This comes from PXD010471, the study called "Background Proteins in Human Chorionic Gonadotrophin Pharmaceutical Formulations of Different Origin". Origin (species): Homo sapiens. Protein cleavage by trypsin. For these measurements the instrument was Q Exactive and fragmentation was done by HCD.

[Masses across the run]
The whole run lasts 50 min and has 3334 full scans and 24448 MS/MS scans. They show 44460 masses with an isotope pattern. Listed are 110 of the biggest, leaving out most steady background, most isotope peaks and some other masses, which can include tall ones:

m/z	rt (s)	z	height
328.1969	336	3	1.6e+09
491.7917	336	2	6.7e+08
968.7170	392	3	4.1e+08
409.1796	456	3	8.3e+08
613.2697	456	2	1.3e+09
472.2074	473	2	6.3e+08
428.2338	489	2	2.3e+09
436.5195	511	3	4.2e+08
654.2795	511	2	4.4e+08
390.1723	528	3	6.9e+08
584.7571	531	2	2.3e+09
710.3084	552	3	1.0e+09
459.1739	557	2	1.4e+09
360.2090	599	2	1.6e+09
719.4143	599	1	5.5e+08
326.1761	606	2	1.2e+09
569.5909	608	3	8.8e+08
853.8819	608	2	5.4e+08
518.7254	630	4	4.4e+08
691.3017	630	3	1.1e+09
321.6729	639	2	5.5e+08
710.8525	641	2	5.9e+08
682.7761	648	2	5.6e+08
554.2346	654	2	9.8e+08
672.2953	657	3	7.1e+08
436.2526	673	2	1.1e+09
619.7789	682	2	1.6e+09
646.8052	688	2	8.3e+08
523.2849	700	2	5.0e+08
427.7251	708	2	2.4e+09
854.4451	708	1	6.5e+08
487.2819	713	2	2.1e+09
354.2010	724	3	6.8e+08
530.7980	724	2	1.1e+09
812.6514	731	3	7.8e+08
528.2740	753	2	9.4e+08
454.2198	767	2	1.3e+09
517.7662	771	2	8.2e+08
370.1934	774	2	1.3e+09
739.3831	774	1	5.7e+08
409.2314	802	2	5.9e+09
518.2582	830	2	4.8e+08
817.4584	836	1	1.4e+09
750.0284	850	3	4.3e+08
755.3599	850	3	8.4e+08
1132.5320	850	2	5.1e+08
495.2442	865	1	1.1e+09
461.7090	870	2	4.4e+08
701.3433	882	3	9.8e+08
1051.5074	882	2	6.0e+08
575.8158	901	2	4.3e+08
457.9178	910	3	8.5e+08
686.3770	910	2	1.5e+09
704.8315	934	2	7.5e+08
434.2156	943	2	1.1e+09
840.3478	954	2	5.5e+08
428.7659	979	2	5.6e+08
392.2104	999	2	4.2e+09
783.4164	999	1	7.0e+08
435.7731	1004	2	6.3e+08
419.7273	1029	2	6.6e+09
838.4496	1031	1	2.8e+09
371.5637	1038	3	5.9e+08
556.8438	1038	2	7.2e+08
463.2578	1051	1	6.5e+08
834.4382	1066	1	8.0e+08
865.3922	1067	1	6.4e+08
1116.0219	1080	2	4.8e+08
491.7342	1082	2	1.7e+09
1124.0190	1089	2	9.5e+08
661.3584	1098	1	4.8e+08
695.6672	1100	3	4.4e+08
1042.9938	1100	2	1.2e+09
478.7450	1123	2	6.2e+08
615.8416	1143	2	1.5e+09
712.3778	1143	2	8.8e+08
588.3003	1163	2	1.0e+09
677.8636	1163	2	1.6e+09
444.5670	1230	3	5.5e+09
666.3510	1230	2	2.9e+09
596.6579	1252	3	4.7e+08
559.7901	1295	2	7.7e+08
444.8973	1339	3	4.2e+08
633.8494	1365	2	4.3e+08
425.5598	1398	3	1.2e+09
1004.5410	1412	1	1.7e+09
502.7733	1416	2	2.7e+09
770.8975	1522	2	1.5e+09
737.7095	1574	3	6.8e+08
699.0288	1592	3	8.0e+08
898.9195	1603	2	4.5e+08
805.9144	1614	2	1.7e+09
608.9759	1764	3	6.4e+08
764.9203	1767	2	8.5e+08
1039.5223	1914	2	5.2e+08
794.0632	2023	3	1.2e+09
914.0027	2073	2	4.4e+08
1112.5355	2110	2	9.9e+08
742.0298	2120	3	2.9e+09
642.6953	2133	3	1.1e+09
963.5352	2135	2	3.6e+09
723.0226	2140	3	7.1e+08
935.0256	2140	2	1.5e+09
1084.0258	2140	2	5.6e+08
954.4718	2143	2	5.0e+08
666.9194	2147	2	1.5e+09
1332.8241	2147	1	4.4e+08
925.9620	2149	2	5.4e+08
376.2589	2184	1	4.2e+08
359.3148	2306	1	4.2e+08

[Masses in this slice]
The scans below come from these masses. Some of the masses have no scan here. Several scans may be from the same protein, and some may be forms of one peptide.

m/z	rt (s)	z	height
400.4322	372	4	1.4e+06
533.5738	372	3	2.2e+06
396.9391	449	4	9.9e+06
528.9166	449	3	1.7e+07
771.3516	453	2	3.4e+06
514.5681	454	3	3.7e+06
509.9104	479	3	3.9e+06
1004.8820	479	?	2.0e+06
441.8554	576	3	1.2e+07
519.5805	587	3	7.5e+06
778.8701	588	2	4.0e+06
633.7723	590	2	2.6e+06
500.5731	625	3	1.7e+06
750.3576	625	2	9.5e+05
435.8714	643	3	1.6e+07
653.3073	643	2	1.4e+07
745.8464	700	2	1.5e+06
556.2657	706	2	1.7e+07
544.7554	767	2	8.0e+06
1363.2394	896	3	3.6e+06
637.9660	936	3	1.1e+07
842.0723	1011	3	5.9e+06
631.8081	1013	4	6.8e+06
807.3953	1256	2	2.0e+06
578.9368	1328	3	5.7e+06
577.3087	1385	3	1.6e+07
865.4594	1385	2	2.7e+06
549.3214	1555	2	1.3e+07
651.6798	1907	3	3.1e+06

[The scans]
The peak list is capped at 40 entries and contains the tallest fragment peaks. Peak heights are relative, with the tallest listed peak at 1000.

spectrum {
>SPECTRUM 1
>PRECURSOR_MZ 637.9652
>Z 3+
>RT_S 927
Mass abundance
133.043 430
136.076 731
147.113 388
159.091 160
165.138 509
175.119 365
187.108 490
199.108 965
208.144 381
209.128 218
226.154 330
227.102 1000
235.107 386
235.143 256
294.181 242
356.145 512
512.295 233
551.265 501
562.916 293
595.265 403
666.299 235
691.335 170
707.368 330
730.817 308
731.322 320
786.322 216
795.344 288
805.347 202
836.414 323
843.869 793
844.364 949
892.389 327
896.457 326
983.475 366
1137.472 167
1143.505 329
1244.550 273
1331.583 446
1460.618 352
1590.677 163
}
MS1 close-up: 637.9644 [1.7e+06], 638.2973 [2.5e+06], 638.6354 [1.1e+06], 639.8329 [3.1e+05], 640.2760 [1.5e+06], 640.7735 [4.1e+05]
Peptide call: KPPEESTC(+57.02)FERPC(+57.02)FK (prob. 99%)
Protein: ADAMTS-like protein 2 (ADAMTSL2, Q86TH1)
Peak identities: 133.043 imm. C(cam), 147.113 y1, 199.108 PE-CO internal, 208.144 b2-H2O, 209.128 b2-NH3, 226.154 b2, 227.102 PE internal, 294.181 y2, 356.145 PEE internal, 551.265 y4, 562.916 y13^3, 595.265 y14^3, 666.299 y10^2, 707.368 y5, 730.817 y11^2, 731.322 y11^2+i, 786.322 y12-H2O^2, 795.344 y12^2, 836.414 y6, 843.869 y13^2, 844.364 y13^2+i, 892.389 y14^2, 983.475 y7, 1143.505 y8, 1244.550 y9, 1331.583 y10, 1460.618 y11

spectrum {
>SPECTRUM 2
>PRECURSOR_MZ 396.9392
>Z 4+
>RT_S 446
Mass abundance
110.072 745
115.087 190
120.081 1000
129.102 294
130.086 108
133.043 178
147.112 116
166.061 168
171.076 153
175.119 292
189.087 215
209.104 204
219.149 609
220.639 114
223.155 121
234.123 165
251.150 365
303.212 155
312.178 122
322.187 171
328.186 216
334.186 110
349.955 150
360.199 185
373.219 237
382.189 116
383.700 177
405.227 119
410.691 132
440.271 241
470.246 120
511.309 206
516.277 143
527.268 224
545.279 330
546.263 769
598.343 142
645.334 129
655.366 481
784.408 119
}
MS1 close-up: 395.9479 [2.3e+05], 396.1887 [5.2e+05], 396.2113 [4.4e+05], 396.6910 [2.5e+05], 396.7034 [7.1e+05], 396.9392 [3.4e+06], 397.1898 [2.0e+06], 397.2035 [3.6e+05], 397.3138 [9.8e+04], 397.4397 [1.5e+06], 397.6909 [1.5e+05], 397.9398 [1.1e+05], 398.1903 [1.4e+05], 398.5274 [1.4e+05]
Peptide call: MLHAC(+57.02)TSEGSAHRK (prob. 99%)
Protein: Hepatocyte growth factor activator serine protease (HGFAC, Q04756)
Peak identities: 110.072 imm. H, 129.102 y1-H2O, 130.086 y1-NH3, 133.043 imm. C(cam), 147.112 y1, 220.639 y3^2, 303.212 y2, 322.187 LHA internal, 328.186 y6^2, 382.189 b3, 383.700 y7-H2O^2, 440.271 y3, 511.309 y4, 598.343 y5, 655.366 y6, 784.408 y7

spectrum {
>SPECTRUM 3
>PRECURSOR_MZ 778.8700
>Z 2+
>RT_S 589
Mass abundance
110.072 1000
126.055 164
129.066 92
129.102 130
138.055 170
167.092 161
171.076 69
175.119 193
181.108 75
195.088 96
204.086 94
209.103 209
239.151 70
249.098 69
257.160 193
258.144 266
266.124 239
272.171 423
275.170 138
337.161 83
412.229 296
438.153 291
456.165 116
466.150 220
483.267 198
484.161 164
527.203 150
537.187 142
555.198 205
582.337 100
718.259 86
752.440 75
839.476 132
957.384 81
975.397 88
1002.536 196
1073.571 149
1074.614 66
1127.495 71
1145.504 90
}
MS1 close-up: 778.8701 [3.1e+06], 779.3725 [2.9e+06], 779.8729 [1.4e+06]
Peptide call: EC(+57.02)GHAYSGIVAHQK (prob. 99%)
Protein: C-X-C motif chemokine 16 (CXCL16, Q9H2A7)
Peak identities: 110.072 imm. H, 129.102 y1-H2O, 167.092 GH-CO internal, 181.108 HA-CO internal, 195.088 GH internal, 209.103 HA internal, 257.160 y2-H2O, 258.144 y2-NH3, 266.124 HQ internal, 275.170 y2, 337.161 AHQ internal, 412.229 y3, 456.165 a4, 466.150 b4-H2O, 483.267 y4, 484.161 b4, 527.203 a5, 537.187 b5-H2O, 555.198 b5, 582.337 y5, 718.259 b6, 752.440 y7, 839.476 y8, 957.384 b9-H2O, 975.397 b9, 1002.536 y9, 1073.571 y10, 1127.495 b11-H2O, 1145.504 b11

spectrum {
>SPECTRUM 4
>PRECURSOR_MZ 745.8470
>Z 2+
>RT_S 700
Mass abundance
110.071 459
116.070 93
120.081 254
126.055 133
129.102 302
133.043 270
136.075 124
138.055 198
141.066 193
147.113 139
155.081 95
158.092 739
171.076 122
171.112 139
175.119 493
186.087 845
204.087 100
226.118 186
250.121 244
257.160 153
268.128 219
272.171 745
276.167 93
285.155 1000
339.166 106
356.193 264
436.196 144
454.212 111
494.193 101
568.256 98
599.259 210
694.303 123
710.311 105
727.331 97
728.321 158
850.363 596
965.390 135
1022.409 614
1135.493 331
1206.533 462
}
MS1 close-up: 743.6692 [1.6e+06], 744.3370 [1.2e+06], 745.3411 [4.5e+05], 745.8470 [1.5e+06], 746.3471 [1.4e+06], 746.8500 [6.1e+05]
Peptide call: NAVALGDGGHYTC(+57.02)R (prob. 99%)
Protein: Alpha-1B-glycoprotein (A1BG, P04217)
Peak identities: 110.071 imm. H, 133.043 imm. C(cam), 136.075 imm. Y, 158.092 a2, 171.112 AV internal, 175.119 y1, 186.087 b2, 257.160 a3, 268.128 b3-NH3, 285.155 b3, 339.166 b4-NH3, 356.193 b4, 436.196 y3, 568.256 y10^2, 599.259 y4, 850.363 y7, 965.390 y8, 1022.409 y9, 1135.493 y10, 1206.533 y11

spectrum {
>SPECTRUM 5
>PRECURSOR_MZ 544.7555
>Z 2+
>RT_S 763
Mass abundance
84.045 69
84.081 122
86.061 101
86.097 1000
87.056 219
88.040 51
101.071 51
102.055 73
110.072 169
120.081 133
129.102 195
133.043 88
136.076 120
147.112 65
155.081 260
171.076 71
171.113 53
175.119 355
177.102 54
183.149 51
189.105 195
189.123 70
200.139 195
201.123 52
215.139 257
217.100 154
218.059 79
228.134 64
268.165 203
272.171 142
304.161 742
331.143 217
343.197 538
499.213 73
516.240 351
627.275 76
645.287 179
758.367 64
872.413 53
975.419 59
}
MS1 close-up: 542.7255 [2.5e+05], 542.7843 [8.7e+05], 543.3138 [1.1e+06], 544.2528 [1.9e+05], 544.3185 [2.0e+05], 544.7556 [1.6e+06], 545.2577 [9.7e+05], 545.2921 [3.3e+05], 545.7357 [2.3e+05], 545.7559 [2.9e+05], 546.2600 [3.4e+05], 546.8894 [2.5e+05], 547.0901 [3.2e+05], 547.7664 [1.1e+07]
Peptide call: LCNIEPDER (prob. 99%)
Protein: Hepatocyte growth factor activator serine protease (HGFAC, Q04756)
Peak identities: 84.045 imm. E-H2O, 86.097 imm. L/I, 87.056 imm. N, 88.040 imm. D, 102.055 imm. E, 175.119 y1, 189.105 a2, 200.139 NI-CO internal, 217.100 b2, 218.059 CN internal, 228.134 NI internal, 304.161 y2, 331.143 b3, 499.213 y4-NH3, 516.240 y4, 627.275 y5-H2O, 645.287 y5, 758.367 y6, 872.413 y7, 975.419 y8

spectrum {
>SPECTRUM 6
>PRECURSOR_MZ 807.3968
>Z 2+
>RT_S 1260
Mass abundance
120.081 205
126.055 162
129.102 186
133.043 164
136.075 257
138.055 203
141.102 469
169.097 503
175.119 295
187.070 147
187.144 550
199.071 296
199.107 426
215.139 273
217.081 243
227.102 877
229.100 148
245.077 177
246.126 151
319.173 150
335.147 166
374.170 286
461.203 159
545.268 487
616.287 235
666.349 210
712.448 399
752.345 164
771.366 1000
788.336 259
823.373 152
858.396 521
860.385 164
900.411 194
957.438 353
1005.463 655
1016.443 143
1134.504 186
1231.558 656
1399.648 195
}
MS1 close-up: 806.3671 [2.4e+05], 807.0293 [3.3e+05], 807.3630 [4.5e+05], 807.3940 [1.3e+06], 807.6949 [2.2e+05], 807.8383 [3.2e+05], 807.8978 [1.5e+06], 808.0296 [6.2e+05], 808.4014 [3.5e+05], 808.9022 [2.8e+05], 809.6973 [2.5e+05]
Peptide call: TLPAPEFSPEPESGR (prob. 99%)
Protein: Alpha-1B-glycoprotein (A1BG, P04217)
Peak identities: 120.081 imm. F, 141.102 PA-CO internal, 169.097 PA internal, 175.119 y1, 187.144 a2, 199.071 ES-H2O internal, 199.107 PE-CO internal, 215.139 b2, 217.081 ES internal, 227.102 PE internal, 319.173 y3, 374.170 PEF internal, 461.203 PEFS internal, 545.268 y5, 616.287 y11^2, 771.366 y7, 858.396 y8, 1005.463 y9, 1134.504 y10, 1231.558 y11, 1399.648 y13

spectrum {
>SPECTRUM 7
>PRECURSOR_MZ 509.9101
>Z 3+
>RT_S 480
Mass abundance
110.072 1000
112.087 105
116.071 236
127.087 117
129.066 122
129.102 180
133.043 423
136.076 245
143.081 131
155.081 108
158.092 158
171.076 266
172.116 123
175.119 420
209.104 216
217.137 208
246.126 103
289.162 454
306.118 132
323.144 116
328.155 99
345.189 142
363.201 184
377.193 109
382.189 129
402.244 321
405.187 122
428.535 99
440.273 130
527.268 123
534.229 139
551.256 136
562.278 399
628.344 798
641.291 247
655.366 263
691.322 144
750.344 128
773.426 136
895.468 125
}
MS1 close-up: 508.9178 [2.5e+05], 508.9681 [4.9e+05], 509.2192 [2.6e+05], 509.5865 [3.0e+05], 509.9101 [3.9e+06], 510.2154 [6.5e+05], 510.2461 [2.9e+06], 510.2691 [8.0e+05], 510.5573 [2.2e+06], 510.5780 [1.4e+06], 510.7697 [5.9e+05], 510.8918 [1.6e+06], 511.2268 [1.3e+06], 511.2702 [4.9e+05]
Relative to scan 2, this peptide measures about 57.02 Da lighter. The peaks in common include that scan's b3, y3 and y6.
Peptide call: MLHACTSEGSAHRK (prob. 60%)
Protein: Hepatocyte growth factor activator serine protease (HGFAC, Q04756), if the peptide is right
Peak identities: 110.072 imm. H, 112.087 imm. R-NH3, 129.102 y1-H2O, 217.137 a2, 382.189 b3, 428.535 y12^3, 440.273 y3, 655.366 y6, 691.322 b13^2

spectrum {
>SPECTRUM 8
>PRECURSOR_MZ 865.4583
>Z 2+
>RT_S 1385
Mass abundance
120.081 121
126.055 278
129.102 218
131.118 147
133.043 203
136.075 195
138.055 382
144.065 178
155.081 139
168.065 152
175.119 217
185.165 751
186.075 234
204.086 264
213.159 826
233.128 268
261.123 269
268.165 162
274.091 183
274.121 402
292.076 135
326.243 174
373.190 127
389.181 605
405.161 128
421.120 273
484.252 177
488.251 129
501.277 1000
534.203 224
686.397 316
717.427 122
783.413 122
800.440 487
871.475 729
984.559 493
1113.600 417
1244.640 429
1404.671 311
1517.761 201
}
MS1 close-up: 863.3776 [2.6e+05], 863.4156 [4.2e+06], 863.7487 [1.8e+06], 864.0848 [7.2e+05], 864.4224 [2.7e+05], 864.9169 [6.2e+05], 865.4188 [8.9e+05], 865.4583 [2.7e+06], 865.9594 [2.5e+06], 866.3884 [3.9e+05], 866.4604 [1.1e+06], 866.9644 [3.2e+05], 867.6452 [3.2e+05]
Peptide call: LVLC(+57.02)MELANGKPQTR (prob. 99%)
Protein: ADAMTS-like protein 2 (ADAMTSL2, Q86TH1)
Peak identities: 133.043 imm. C(cam), 175.119 y1, 185.165 a2, 213.159 b2, 274.121 LC(+57.02) internal, 292.076 C(+57.02)M internal, 326.243 b3, 373.190 VLC(+57.02) internal, 405.161 LC(+57.02)M internal, 421.120 C(+57.02)ME internal, 484.252 y4-NH3, 501.277 y4, 534.203 LC(+57.02)ME internal, 686.397 y6, 783.413 y7-NH3, 800.440 y7, 871.475 y8, 984.559 y9, 1113.600 y10, 1244.640 y11, 1404.671 y12, 1517.761 y13

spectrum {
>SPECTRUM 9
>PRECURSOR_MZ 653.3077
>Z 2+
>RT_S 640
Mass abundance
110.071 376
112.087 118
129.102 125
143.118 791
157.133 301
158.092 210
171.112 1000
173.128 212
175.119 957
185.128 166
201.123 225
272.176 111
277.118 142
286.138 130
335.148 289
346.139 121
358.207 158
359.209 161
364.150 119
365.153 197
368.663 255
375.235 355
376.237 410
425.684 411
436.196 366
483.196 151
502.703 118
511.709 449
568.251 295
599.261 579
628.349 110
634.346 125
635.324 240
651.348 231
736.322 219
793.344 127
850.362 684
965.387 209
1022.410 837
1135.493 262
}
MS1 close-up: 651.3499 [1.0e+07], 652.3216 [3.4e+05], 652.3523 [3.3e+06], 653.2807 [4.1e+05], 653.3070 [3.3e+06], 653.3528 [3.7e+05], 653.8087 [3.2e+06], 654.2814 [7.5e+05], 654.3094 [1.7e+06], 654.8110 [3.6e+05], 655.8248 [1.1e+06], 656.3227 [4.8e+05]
Against scan 4, the neutral mass is about 185.08 Da lighter. The peaks in common include that scan's y1, y3, y4, y7, y8, y9, y10 and y10^2. Shifted by that mass: scan 4's b4 to 171.112 (b2 here).
Peptide call: VALGDGGHYTC(+57.02)R (prob. 99%)
Protein: Alpha-1B-glycoprotein (A1BG, P04217)
Peak identities: 110.071 imm. H, 112.087 imm. R-NH3, 143.118 a2, 157.133 AL-CO internal, 158.092 y1-NH3, 171.112 b2, 175.119 y1, 185.128 AL internal, 286.138 LGD internal, 335.148 y2, 425.684 y7^2, 436.196 y3, 483.196 y8^2, 502.703 y9-H2O^2, 511.709 y9^2, 568.251 y10^2, 599.261 y4, 736.322 y5, 793.344 y6, 850.362 y7, 965.387 y8, 1022.410 y9, 1135.493 y10

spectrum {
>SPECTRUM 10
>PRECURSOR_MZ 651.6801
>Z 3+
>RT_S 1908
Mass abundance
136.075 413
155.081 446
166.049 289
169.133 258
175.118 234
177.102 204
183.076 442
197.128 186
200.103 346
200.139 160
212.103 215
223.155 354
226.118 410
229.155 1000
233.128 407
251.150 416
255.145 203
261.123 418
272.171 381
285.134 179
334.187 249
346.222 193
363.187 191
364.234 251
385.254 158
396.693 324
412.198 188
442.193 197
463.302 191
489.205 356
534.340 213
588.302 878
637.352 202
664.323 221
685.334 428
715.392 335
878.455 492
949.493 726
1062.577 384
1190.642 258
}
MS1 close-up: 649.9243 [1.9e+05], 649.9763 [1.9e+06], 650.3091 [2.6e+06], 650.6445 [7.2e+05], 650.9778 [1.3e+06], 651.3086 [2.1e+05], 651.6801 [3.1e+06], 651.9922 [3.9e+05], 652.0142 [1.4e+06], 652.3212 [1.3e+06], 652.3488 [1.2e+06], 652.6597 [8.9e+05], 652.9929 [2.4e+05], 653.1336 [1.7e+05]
Peptide call: VPGPAFGHQIAYCNLLPR (prob. 99%)
Protein: Plexin-D1 (PLXND1, Q9Y4D7)
Peak identities: 136.075 imm. Y, 169.133 a2, 175.118 y1, 197.128 b2, 226.118 GPA internal, 255.145 y2-NH3, 272.171 y2, 385.254 y3, 715.392 y6, 878.455 y7, 949.493 y8, 1062.577 y9, 1190.642 y10

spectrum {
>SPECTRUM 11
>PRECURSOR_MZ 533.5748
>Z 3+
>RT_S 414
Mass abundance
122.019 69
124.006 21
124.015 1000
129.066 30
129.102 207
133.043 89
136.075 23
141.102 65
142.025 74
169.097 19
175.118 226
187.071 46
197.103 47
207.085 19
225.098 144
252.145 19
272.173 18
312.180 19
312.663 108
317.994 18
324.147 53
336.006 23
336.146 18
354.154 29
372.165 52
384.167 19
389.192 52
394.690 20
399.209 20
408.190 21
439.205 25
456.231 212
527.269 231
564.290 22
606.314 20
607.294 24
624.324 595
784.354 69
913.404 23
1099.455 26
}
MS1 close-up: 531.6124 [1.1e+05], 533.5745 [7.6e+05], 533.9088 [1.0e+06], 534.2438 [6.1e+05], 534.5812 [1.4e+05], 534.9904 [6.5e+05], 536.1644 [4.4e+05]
Peptide call: HSFKGEEC(+57.02)PAGSHR (prob. 99%)
Protein: Tumor necrosis factor receptor superfamily member 10C (TNFRSF10C, O14798)
Peak identities: 129.066 AG internal, 133.043 imm. C(cam), 141.102 PA-CO internal, 169.097 PA internal, 175.118 y1, 187.071 GE internal, 197.103 a2, 207.085 b2-H2O, 225.098 b2, 312.180 y2, 312.663 y6^2, 354.154 b3-H2O, 372.165 b3, 384.167 y7-NH3^2, 399.209 y3, 408.190 b7^2, 439.205 y4-NH3, 456.231 y4, 527.269 y5, 606.314 y6-H2O, 607.294 y6-NH3, 624.324 y6, 784.354 y7, 913.404 y8, 1099.455 y10

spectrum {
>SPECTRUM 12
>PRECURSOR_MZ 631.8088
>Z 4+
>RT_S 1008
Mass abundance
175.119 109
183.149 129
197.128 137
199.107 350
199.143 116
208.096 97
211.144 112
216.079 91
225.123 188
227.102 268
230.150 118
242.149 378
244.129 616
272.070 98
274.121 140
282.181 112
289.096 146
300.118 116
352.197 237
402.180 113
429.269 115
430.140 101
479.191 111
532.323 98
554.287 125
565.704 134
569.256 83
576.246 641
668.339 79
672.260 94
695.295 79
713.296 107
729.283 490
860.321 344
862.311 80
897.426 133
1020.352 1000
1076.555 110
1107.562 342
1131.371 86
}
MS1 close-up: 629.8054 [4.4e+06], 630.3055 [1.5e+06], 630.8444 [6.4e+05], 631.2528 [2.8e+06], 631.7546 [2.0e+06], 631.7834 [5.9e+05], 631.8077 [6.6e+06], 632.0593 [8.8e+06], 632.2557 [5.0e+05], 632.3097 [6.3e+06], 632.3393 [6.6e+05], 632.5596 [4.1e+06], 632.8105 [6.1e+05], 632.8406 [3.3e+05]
Peptide call: VVPESQC(+57.02)QMETKPLAIHPC(+57.02)GDK (prob. 90%)
Protein: ADAMTS-like protein 2 (ADAMTSL2, Q86TH1)
Peak identities: 199.143 b2, 244.129 y2-H2O, 282.181 PLA internal, 430.140 PC(+57.02)GD internal, 479.191 y4, 532.323 PLAIH internal, 554.287 y10^2, 576.246 y5, 695.295 y6-H2O, 713.296 y6, 897.426 y8, 1107.562 y10

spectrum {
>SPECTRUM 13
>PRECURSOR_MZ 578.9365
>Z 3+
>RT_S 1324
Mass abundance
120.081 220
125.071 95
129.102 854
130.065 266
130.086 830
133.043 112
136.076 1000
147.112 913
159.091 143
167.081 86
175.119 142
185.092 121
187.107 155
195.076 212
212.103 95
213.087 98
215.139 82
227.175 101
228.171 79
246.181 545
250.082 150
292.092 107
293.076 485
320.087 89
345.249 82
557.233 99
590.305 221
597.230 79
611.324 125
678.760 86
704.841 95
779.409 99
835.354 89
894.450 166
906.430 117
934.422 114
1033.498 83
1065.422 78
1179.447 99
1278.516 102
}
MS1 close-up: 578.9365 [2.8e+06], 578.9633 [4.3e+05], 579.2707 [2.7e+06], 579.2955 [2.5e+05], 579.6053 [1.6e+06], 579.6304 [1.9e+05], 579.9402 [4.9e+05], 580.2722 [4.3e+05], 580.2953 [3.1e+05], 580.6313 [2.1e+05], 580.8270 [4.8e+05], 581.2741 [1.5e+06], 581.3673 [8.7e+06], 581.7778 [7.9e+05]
Peptide call: NPDNDERPWCYVVK (prob. 99%)
Protein: Hepatocyte growth factor activator serine protease (HGFAC, Q04756)
Peak identities: 129.102 y1-H2O, 130.086 y1-NH3, 136.076 imm. Y, 147.112 y1, 159.091 imm. W, 185.092 PD-CO internal, 195.076 b2-NH3, 212.103 b2, 213.087 PD internal, 228.171 y2-H2O, 246.181 y2, 345.249 y3, 590.305 y9^2, 611.324 y5, 704.841 y11^2, 894.450 y7

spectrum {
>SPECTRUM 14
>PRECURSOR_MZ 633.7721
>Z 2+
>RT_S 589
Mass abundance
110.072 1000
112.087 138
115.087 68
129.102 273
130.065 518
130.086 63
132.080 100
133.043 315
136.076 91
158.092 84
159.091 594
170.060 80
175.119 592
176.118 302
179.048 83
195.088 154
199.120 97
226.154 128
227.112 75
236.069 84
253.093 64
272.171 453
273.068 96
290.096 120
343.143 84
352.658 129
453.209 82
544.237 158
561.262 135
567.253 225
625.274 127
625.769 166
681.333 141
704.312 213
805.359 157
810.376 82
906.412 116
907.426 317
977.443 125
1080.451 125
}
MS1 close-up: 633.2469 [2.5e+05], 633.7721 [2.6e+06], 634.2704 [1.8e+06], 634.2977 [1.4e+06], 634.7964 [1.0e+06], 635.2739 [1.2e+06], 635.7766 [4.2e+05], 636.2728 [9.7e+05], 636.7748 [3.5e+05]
Peptide call: WCATTHNYDR (prob. 99%)
Protein: Hepatocyte growth factor activator serine protease (HGFAC, Q04756)
Peak identities: 110.072 imm. H, 112.087 imm. R-NH3, 136.076 imm. Y, 158.092 y1-NH3, 159.091 imm. W, 175.119 y1, 290.096 b2, 352.658 y5^2, 453.209 y3, 567.253 y4, 704.312 y5, 805.359 y6, 906.412 y7, 977.443 y8, 1080.451 y9

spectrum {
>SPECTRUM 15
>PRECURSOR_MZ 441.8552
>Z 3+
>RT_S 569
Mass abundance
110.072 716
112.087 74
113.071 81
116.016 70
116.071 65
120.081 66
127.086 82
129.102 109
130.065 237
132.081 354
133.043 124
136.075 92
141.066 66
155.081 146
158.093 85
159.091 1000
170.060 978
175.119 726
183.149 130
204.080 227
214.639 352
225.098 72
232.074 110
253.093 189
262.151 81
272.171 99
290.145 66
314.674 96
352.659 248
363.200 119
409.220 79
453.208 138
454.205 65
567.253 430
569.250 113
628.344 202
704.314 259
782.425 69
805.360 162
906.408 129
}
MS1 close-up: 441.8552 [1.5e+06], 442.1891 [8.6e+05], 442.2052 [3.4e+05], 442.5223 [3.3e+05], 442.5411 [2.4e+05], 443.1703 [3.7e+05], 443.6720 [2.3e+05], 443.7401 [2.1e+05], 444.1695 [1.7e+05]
Compared with scan 14, the neutral mass is about 57.01 Da heavier. The peaks in common include that scan's y1, y3, y4, y5, y5^2, y6 and y7.
Peptide call: WC(+57.02)ATTHNYDR (prob. 99%)
Protein: Hepatocyte growth factor activator serine protease (HGFAC, Q04756)
Peak identities: 110.072 imm. H, 112.087 imm. R-NH3, 133.043 imm. C(cam), 136.075 imm. Y, 158.093 y1-NH3, 159.091 imm. W, 175.119 y1, 204.080 C(+57.02)A-CO internal, 232.074 C(+57.02)A internal, 290.145 y2, 352.659 y5^2, 453.208 y3, 454.205 TTHN internal, 567.253 y4, 569.250 y9^2, 704.314 y5, 805.360 y6, 906.408 y7

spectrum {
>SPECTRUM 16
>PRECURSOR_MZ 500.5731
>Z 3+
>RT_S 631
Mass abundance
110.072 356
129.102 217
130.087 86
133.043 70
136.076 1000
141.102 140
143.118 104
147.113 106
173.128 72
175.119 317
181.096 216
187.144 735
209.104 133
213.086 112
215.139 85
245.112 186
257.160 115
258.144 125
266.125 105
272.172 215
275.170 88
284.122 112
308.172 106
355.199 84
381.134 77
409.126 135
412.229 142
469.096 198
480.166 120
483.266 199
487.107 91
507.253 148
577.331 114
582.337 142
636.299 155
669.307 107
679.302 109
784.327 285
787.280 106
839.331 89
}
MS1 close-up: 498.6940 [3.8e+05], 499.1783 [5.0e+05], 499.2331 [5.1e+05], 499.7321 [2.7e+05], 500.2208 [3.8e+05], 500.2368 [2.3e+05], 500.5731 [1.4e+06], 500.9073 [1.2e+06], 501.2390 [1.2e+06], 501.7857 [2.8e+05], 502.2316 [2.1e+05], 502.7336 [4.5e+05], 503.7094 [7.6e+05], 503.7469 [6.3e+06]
Against scan 3, the neutral mass is about 57.03 Da lighter. The peaks in common include that scan's y2, y3, y4 and y5.
Peptide call: ECGHAYSGIVAHQK (prob. 90%)
Protein: C-X-C motif chemokine 16 (CXCL16, Q9H2A7)
Peak identities: 110.072 imm. H, 129.102 y1-H2O, 130.087 y1-NH3, 136.076 imm. Y, 147.113 y1, 257.160 y2-H2O, 258.144 y2-NH3, 266.125 GHA internal, 275.170 y2, 308.172 VAH internal, 409.126 b4-H2O, 412.229 y3, 480.166 b5-H2O, 483.266 y4, 582.337 y5, 787.280 b8-H2O

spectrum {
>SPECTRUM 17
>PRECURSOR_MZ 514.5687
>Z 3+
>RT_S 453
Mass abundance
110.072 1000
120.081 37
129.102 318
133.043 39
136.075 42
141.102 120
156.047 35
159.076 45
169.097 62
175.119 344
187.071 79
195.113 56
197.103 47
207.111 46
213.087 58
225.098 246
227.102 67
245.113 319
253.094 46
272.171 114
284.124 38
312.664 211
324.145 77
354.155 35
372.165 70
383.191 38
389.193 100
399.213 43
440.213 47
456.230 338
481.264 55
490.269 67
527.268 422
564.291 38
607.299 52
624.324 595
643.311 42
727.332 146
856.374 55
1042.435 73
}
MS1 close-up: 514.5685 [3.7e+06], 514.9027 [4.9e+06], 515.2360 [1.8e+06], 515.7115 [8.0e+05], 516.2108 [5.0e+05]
Relative to scan 11, the neutral mass is about 57.02 Da lighter. Recurring here: that scan's b2, b3, y1, y3, y4, y5, y6 and y6^2. Moved by the same mass: scan 11's y7 to 727.332, y8 to 856.374, y10 to 1042.435.
Peptide call: HSFKGEECPAGSHR (prob. 99%)
Protein: Tumor necrosis factor receptor superfamily member 10C (TNFRSF10C, O14798)
Peak identities: 110.072 imm. H, 120.081 imm. F, 141.102 PA-CO internal, 159.076 GE-CO internal, 169.097 PA internal, 175.119 y1, 187.071 GE internal, 197.103 a2, 225.098 b2, 312.664 y6^2, 354.155 b3-H2O, 372.165 b3, 399.213 y3, 456.230 y4, 527.268 y5, 607.299 y6-NH3, 624.324 y6, 727.332 y7, 856.374 y8, 1042.435 y10

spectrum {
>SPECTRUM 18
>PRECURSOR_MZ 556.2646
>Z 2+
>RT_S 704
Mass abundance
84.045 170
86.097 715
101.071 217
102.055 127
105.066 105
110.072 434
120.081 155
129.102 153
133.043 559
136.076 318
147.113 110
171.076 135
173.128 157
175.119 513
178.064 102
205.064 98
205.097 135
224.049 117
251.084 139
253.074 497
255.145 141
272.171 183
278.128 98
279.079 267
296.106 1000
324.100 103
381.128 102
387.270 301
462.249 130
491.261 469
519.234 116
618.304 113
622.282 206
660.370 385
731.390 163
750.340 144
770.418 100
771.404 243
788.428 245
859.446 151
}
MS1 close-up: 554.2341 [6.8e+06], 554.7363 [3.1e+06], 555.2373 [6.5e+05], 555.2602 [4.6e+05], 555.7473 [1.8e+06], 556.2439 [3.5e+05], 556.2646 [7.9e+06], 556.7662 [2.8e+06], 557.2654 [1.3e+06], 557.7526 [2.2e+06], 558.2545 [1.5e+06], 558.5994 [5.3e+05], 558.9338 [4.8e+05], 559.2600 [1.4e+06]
Peptide call: C(+57.02)YQGTDIVR (prob. 98%)
Protein: ADAMTS-like protein 2 (ADAMTSL2, Q86TH1)
Peak identities: 84.045 imm. Q-NH3, 86.097 imm. L/I, 101.071 imm. Q, 133.043 a1, 136.076 imm. Y, 175.119 y1, 296.106 a2, 324.100 b2, 387.270 y3, 660.370 y6, 770.418 y7-H2O, 771.404 y7-NH3, 788.428 y7

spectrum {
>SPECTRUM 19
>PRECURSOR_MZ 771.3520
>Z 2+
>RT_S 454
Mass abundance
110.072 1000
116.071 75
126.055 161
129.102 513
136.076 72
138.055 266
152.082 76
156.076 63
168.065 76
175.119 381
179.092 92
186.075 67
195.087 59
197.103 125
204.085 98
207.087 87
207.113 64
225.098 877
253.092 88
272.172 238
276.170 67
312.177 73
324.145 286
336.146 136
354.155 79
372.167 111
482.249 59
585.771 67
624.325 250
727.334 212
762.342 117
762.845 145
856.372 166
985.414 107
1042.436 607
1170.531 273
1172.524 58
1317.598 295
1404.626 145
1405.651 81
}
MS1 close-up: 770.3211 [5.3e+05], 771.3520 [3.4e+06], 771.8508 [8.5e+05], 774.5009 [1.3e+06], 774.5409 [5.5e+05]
Same neutral mass as scan 17, in a different charge state and at about the same time. The peaks in common include that scan's b2, b3, y1, y6, y7, y8 and y10.
Peptide call: HSFKGEECPAGSHR (prob. 99%)
Protein: Tumor necrosis factor receptor superfamily member 10C (TNFRSF10C, O14798)
Peak identities: 110.072 imm. H, 175.119 y1, 197.103 a2, 207.087 b2-H2O, 225.098 b2, 276.170 FK internal, 312.177 y2, 354.155 b3-H2O, 372.167 b3, 482.249 b4-H2O, 585.771 y11^2, 624.325 y6, 727.334 y7, 762.342 precursor-H2O^2, 762.845 precursor-H2O^2+i, 856.372 y8, 985.414 y9, 1042.436 y10, 1170.531 y11, 1317.598 y12, 1404.626 y13

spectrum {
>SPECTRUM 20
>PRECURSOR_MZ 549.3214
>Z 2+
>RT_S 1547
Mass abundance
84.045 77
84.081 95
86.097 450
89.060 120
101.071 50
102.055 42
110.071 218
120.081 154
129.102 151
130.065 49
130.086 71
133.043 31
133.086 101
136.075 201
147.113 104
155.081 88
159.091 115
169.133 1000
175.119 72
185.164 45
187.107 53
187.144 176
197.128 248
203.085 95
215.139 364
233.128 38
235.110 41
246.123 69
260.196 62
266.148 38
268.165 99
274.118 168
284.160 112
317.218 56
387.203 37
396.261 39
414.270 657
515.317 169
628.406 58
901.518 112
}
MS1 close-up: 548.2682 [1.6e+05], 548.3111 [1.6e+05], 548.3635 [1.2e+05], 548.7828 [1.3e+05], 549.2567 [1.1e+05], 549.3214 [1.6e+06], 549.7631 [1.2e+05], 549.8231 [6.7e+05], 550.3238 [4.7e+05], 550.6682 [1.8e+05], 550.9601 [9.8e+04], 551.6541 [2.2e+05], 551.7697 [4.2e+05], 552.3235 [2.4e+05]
Peptide call: PVSWITPGLK (prob. 99%)
Protein: Alpha-1B-glycoprotein (A1BG, P04217)
Peak identities: 84.081 imm. K-NH3, 86.097 imm. L/I, 129.102 y1-H2O, 130.086 y1-NH3, 147.113 y1, 155.081 PG internal, 159.091 imm. W, 169.133 a2, 187.107 VS internal, 187.144 IT-CO internal, 197.128 b2, 215.139 IT internal, 246.123 SW-CO internal, 260.196 y2, 266.148 b3-H2O, 268.165 PGL internal, 274.118 SW internal, 284.160 b3, 317.218 y3, 387.203 SWI internal, 396.261 y4-H2O, 414.270 y4, 515.317 y5, 628.406 y6, 901.518 y8

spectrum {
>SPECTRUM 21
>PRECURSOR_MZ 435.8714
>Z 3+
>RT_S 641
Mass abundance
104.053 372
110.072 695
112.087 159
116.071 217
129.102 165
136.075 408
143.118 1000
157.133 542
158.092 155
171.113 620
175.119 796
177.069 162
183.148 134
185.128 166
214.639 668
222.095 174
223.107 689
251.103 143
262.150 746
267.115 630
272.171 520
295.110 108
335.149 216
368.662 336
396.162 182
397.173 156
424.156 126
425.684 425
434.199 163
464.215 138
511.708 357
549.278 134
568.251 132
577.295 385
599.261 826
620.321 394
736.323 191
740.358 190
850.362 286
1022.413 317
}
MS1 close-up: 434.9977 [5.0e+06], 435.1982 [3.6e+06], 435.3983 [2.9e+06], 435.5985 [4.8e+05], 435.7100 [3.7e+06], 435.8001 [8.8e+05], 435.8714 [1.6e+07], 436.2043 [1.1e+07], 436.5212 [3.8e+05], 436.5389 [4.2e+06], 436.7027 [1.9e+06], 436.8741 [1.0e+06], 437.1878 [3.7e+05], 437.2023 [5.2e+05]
Same neutral mass as scan 9, in a different charge state and at about the same time. Recurring here: that scan's y2, y4, y5, y7, y7^2, y9, y9^2 and y10^2.
Peptide call: VALGDGGHYTC(+57.02)R (prob. 99%)
Protein: Alpha-1B-glycoprotein (A1BG, P04217)
Peak identities: 110.072 imm. H, 112.087 imm. R-NH3, 136.075 imm. Y, 143.118 a2, 157.133 AL-CO internal, 158.092 y1-NH3, 171.113 b2, 175.119 y1, 185.128 AL internal, 335.149 y2, 368.662 y5^2, 397.173 y6^2, 425.684 y7^2, 511.708 y9^2, 568.251 y10^2, 599.261 y4, 736.323 y5, 850.362 y7, 1022.413 y9

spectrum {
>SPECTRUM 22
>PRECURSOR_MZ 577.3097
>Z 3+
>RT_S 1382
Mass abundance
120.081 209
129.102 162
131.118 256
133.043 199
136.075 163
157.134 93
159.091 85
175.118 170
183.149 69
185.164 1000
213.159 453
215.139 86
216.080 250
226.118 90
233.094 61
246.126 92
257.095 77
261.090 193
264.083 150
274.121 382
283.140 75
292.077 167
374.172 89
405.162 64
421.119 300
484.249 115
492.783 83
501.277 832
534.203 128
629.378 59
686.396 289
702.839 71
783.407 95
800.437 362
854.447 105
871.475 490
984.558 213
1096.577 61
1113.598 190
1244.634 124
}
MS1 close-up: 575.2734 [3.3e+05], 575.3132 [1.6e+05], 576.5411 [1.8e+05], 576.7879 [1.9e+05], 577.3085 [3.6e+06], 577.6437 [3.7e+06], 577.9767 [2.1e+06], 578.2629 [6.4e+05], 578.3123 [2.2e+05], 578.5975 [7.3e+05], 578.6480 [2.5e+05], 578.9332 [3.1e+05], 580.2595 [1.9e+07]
The same neutral mass as scan 8, in a different charge state and at about the same time. The peaks in common include that scan's y1, y4, y6, y7, y8, y9, y10 and y11.
Peptide call: LVLC(+57.02)MELANGKPQTR (prob. 99%)
Protein: ADAMTS-like protein 2 (ADAMTSL2, Q86TH1)
Peak identities: 133.043 imm. C(cam), 175.118 y1, 185.164 a2, 213.159 b2, 226.118 PQ internal, 233.094 ME-CO internal, 246.126 LC(+57.02)-CO internal, 261.090 ME internal, 264.083 C(+57.02)M-CO internal, 274.121 LC(+57.02) internal, 292.077 C(+57.02)M internal, 374.172 MEL internal, 405.162 LC(+57.02)M internal, 421.119 C(+57.02)ME internal, 484.249 y4-NH3, 492.783 y9^2, 501.277 y4, 534.203 LC(+57.02)ME internal, 629.378 y5, 686.396 y6, 702.839 y12^2, 783.407 y7-NH3, 800.437 y7, 854.447 y8-NH3, 871.475 y8, 984.558 y9, 1096.577 y10-NH3, 1113.598 y10, 1244.634 y11

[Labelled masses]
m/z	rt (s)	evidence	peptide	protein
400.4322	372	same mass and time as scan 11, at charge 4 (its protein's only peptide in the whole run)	HSFKGEEC(+57.02)PAGSHR	TNFRSF10C (rests on one peptide)
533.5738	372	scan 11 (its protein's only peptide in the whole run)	HSFKGEEC(+57.02)PAGSHR	TNFRSF10C (rests on one peptide)
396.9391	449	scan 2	MLHAC(+57.02)TSEGSAHRK	HGFAC
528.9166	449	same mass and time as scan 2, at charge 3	MLHAC(+57.02)TSEGSAHRK	HGFAC
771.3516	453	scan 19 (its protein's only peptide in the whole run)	HSFKGEECPAGSHR	TNFRSF10C (rests on one peptide)
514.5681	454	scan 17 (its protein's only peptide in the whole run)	HSFKGEECPAGSHR	TNFRSF10C (rests on one peptide)
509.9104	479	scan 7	MLHACTSEGSAHRK (uncertain)	HGFAC, if the peptide is right
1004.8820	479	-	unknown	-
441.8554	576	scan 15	WC(+57.02)ATTHNYDR	HGFAC
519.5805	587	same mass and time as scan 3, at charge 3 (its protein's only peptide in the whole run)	EC(+57.02)GHAYSGIVAHQK	CXCL16 (rests on one peptide)
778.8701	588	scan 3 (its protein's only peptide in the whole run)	EC(+57.02)GHAYSGIVAHQK	CXCL16 (rests on one peptide)
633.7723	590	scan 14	WCATTHNYDR	HGFAC
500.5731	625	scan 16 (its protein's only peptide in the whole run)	ECGHAYSGIVAHQK	CXCL16 (rests on one peptide)
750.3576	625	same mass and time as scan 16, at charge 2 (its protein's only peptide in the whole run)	ECGHAYSGIVAHQK	CXCL16 (rests on one peptide)
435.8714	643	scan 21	VALGDGGHYTC(+57.02)R	A1BG
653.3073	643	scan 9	VALGDGGHYTC(+57.02)R	A1BG
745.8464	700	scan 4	NAVALGDGGHYTC(+57.02)R	A1BG
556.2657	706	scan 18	C(+57.02)YQGTDIVR	ADAMTSL2
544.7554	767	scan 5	LCNIEPDER	HGFAC
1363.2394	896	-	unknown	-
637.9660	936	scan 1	KPPEESTC(+57.02)FERPC(+57.02)FK	ADAMTSL2
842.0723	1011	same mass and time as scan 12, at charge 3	VVPESQC(+57.02)QMETKPLAIHPC(+57.02)GDK	ADAMTSL2
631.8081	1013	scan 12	VVPESQC(+57.02)QMETKPLAIHPC(+57.02)GDK	ADAMTSL2
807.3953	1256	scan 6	TLPAPEFSPEPESGR	A1BG
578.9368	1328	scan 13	NPDNDERPWCYVVK	HGFAC
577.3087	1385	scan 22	LVLC(+57.02)MELANGKPQTR	ADAMTSL2
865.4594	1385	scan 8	LVLC(+57.02)MELANGKPQTR	ADAMTSL2
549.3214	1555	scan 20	PVSWITPGLK	A1BG
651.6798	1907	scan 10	VPGPAFGHQIAYCNLLPR	PLXND1

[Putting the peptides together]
- Scans 1, 8, 12, 18 and 22: 4 peptides of ADAMTS-like protein 2 (ADAMTSL2, Q86TH1). These scans cover residues 771-792, 818-832, 842-856 and 880-888 of its 951 residues.
- Scans 2, 5, 13, 14 and 15: 4 peptides of Hepatocyte growth factor activator serine protease (HGFAC, Q04756). These scans cover residues 118-141, 277-285 and 340-353 of its 655 residues. Scan 7 may belong here too.
- Scans 4, 6, 9, 20 and 21: 4 peptides of Alpha-1B-glycoprotein (A1BG, P04217). These scans cover residues 125-134, 267-280 and 305-319 of its 495 residues.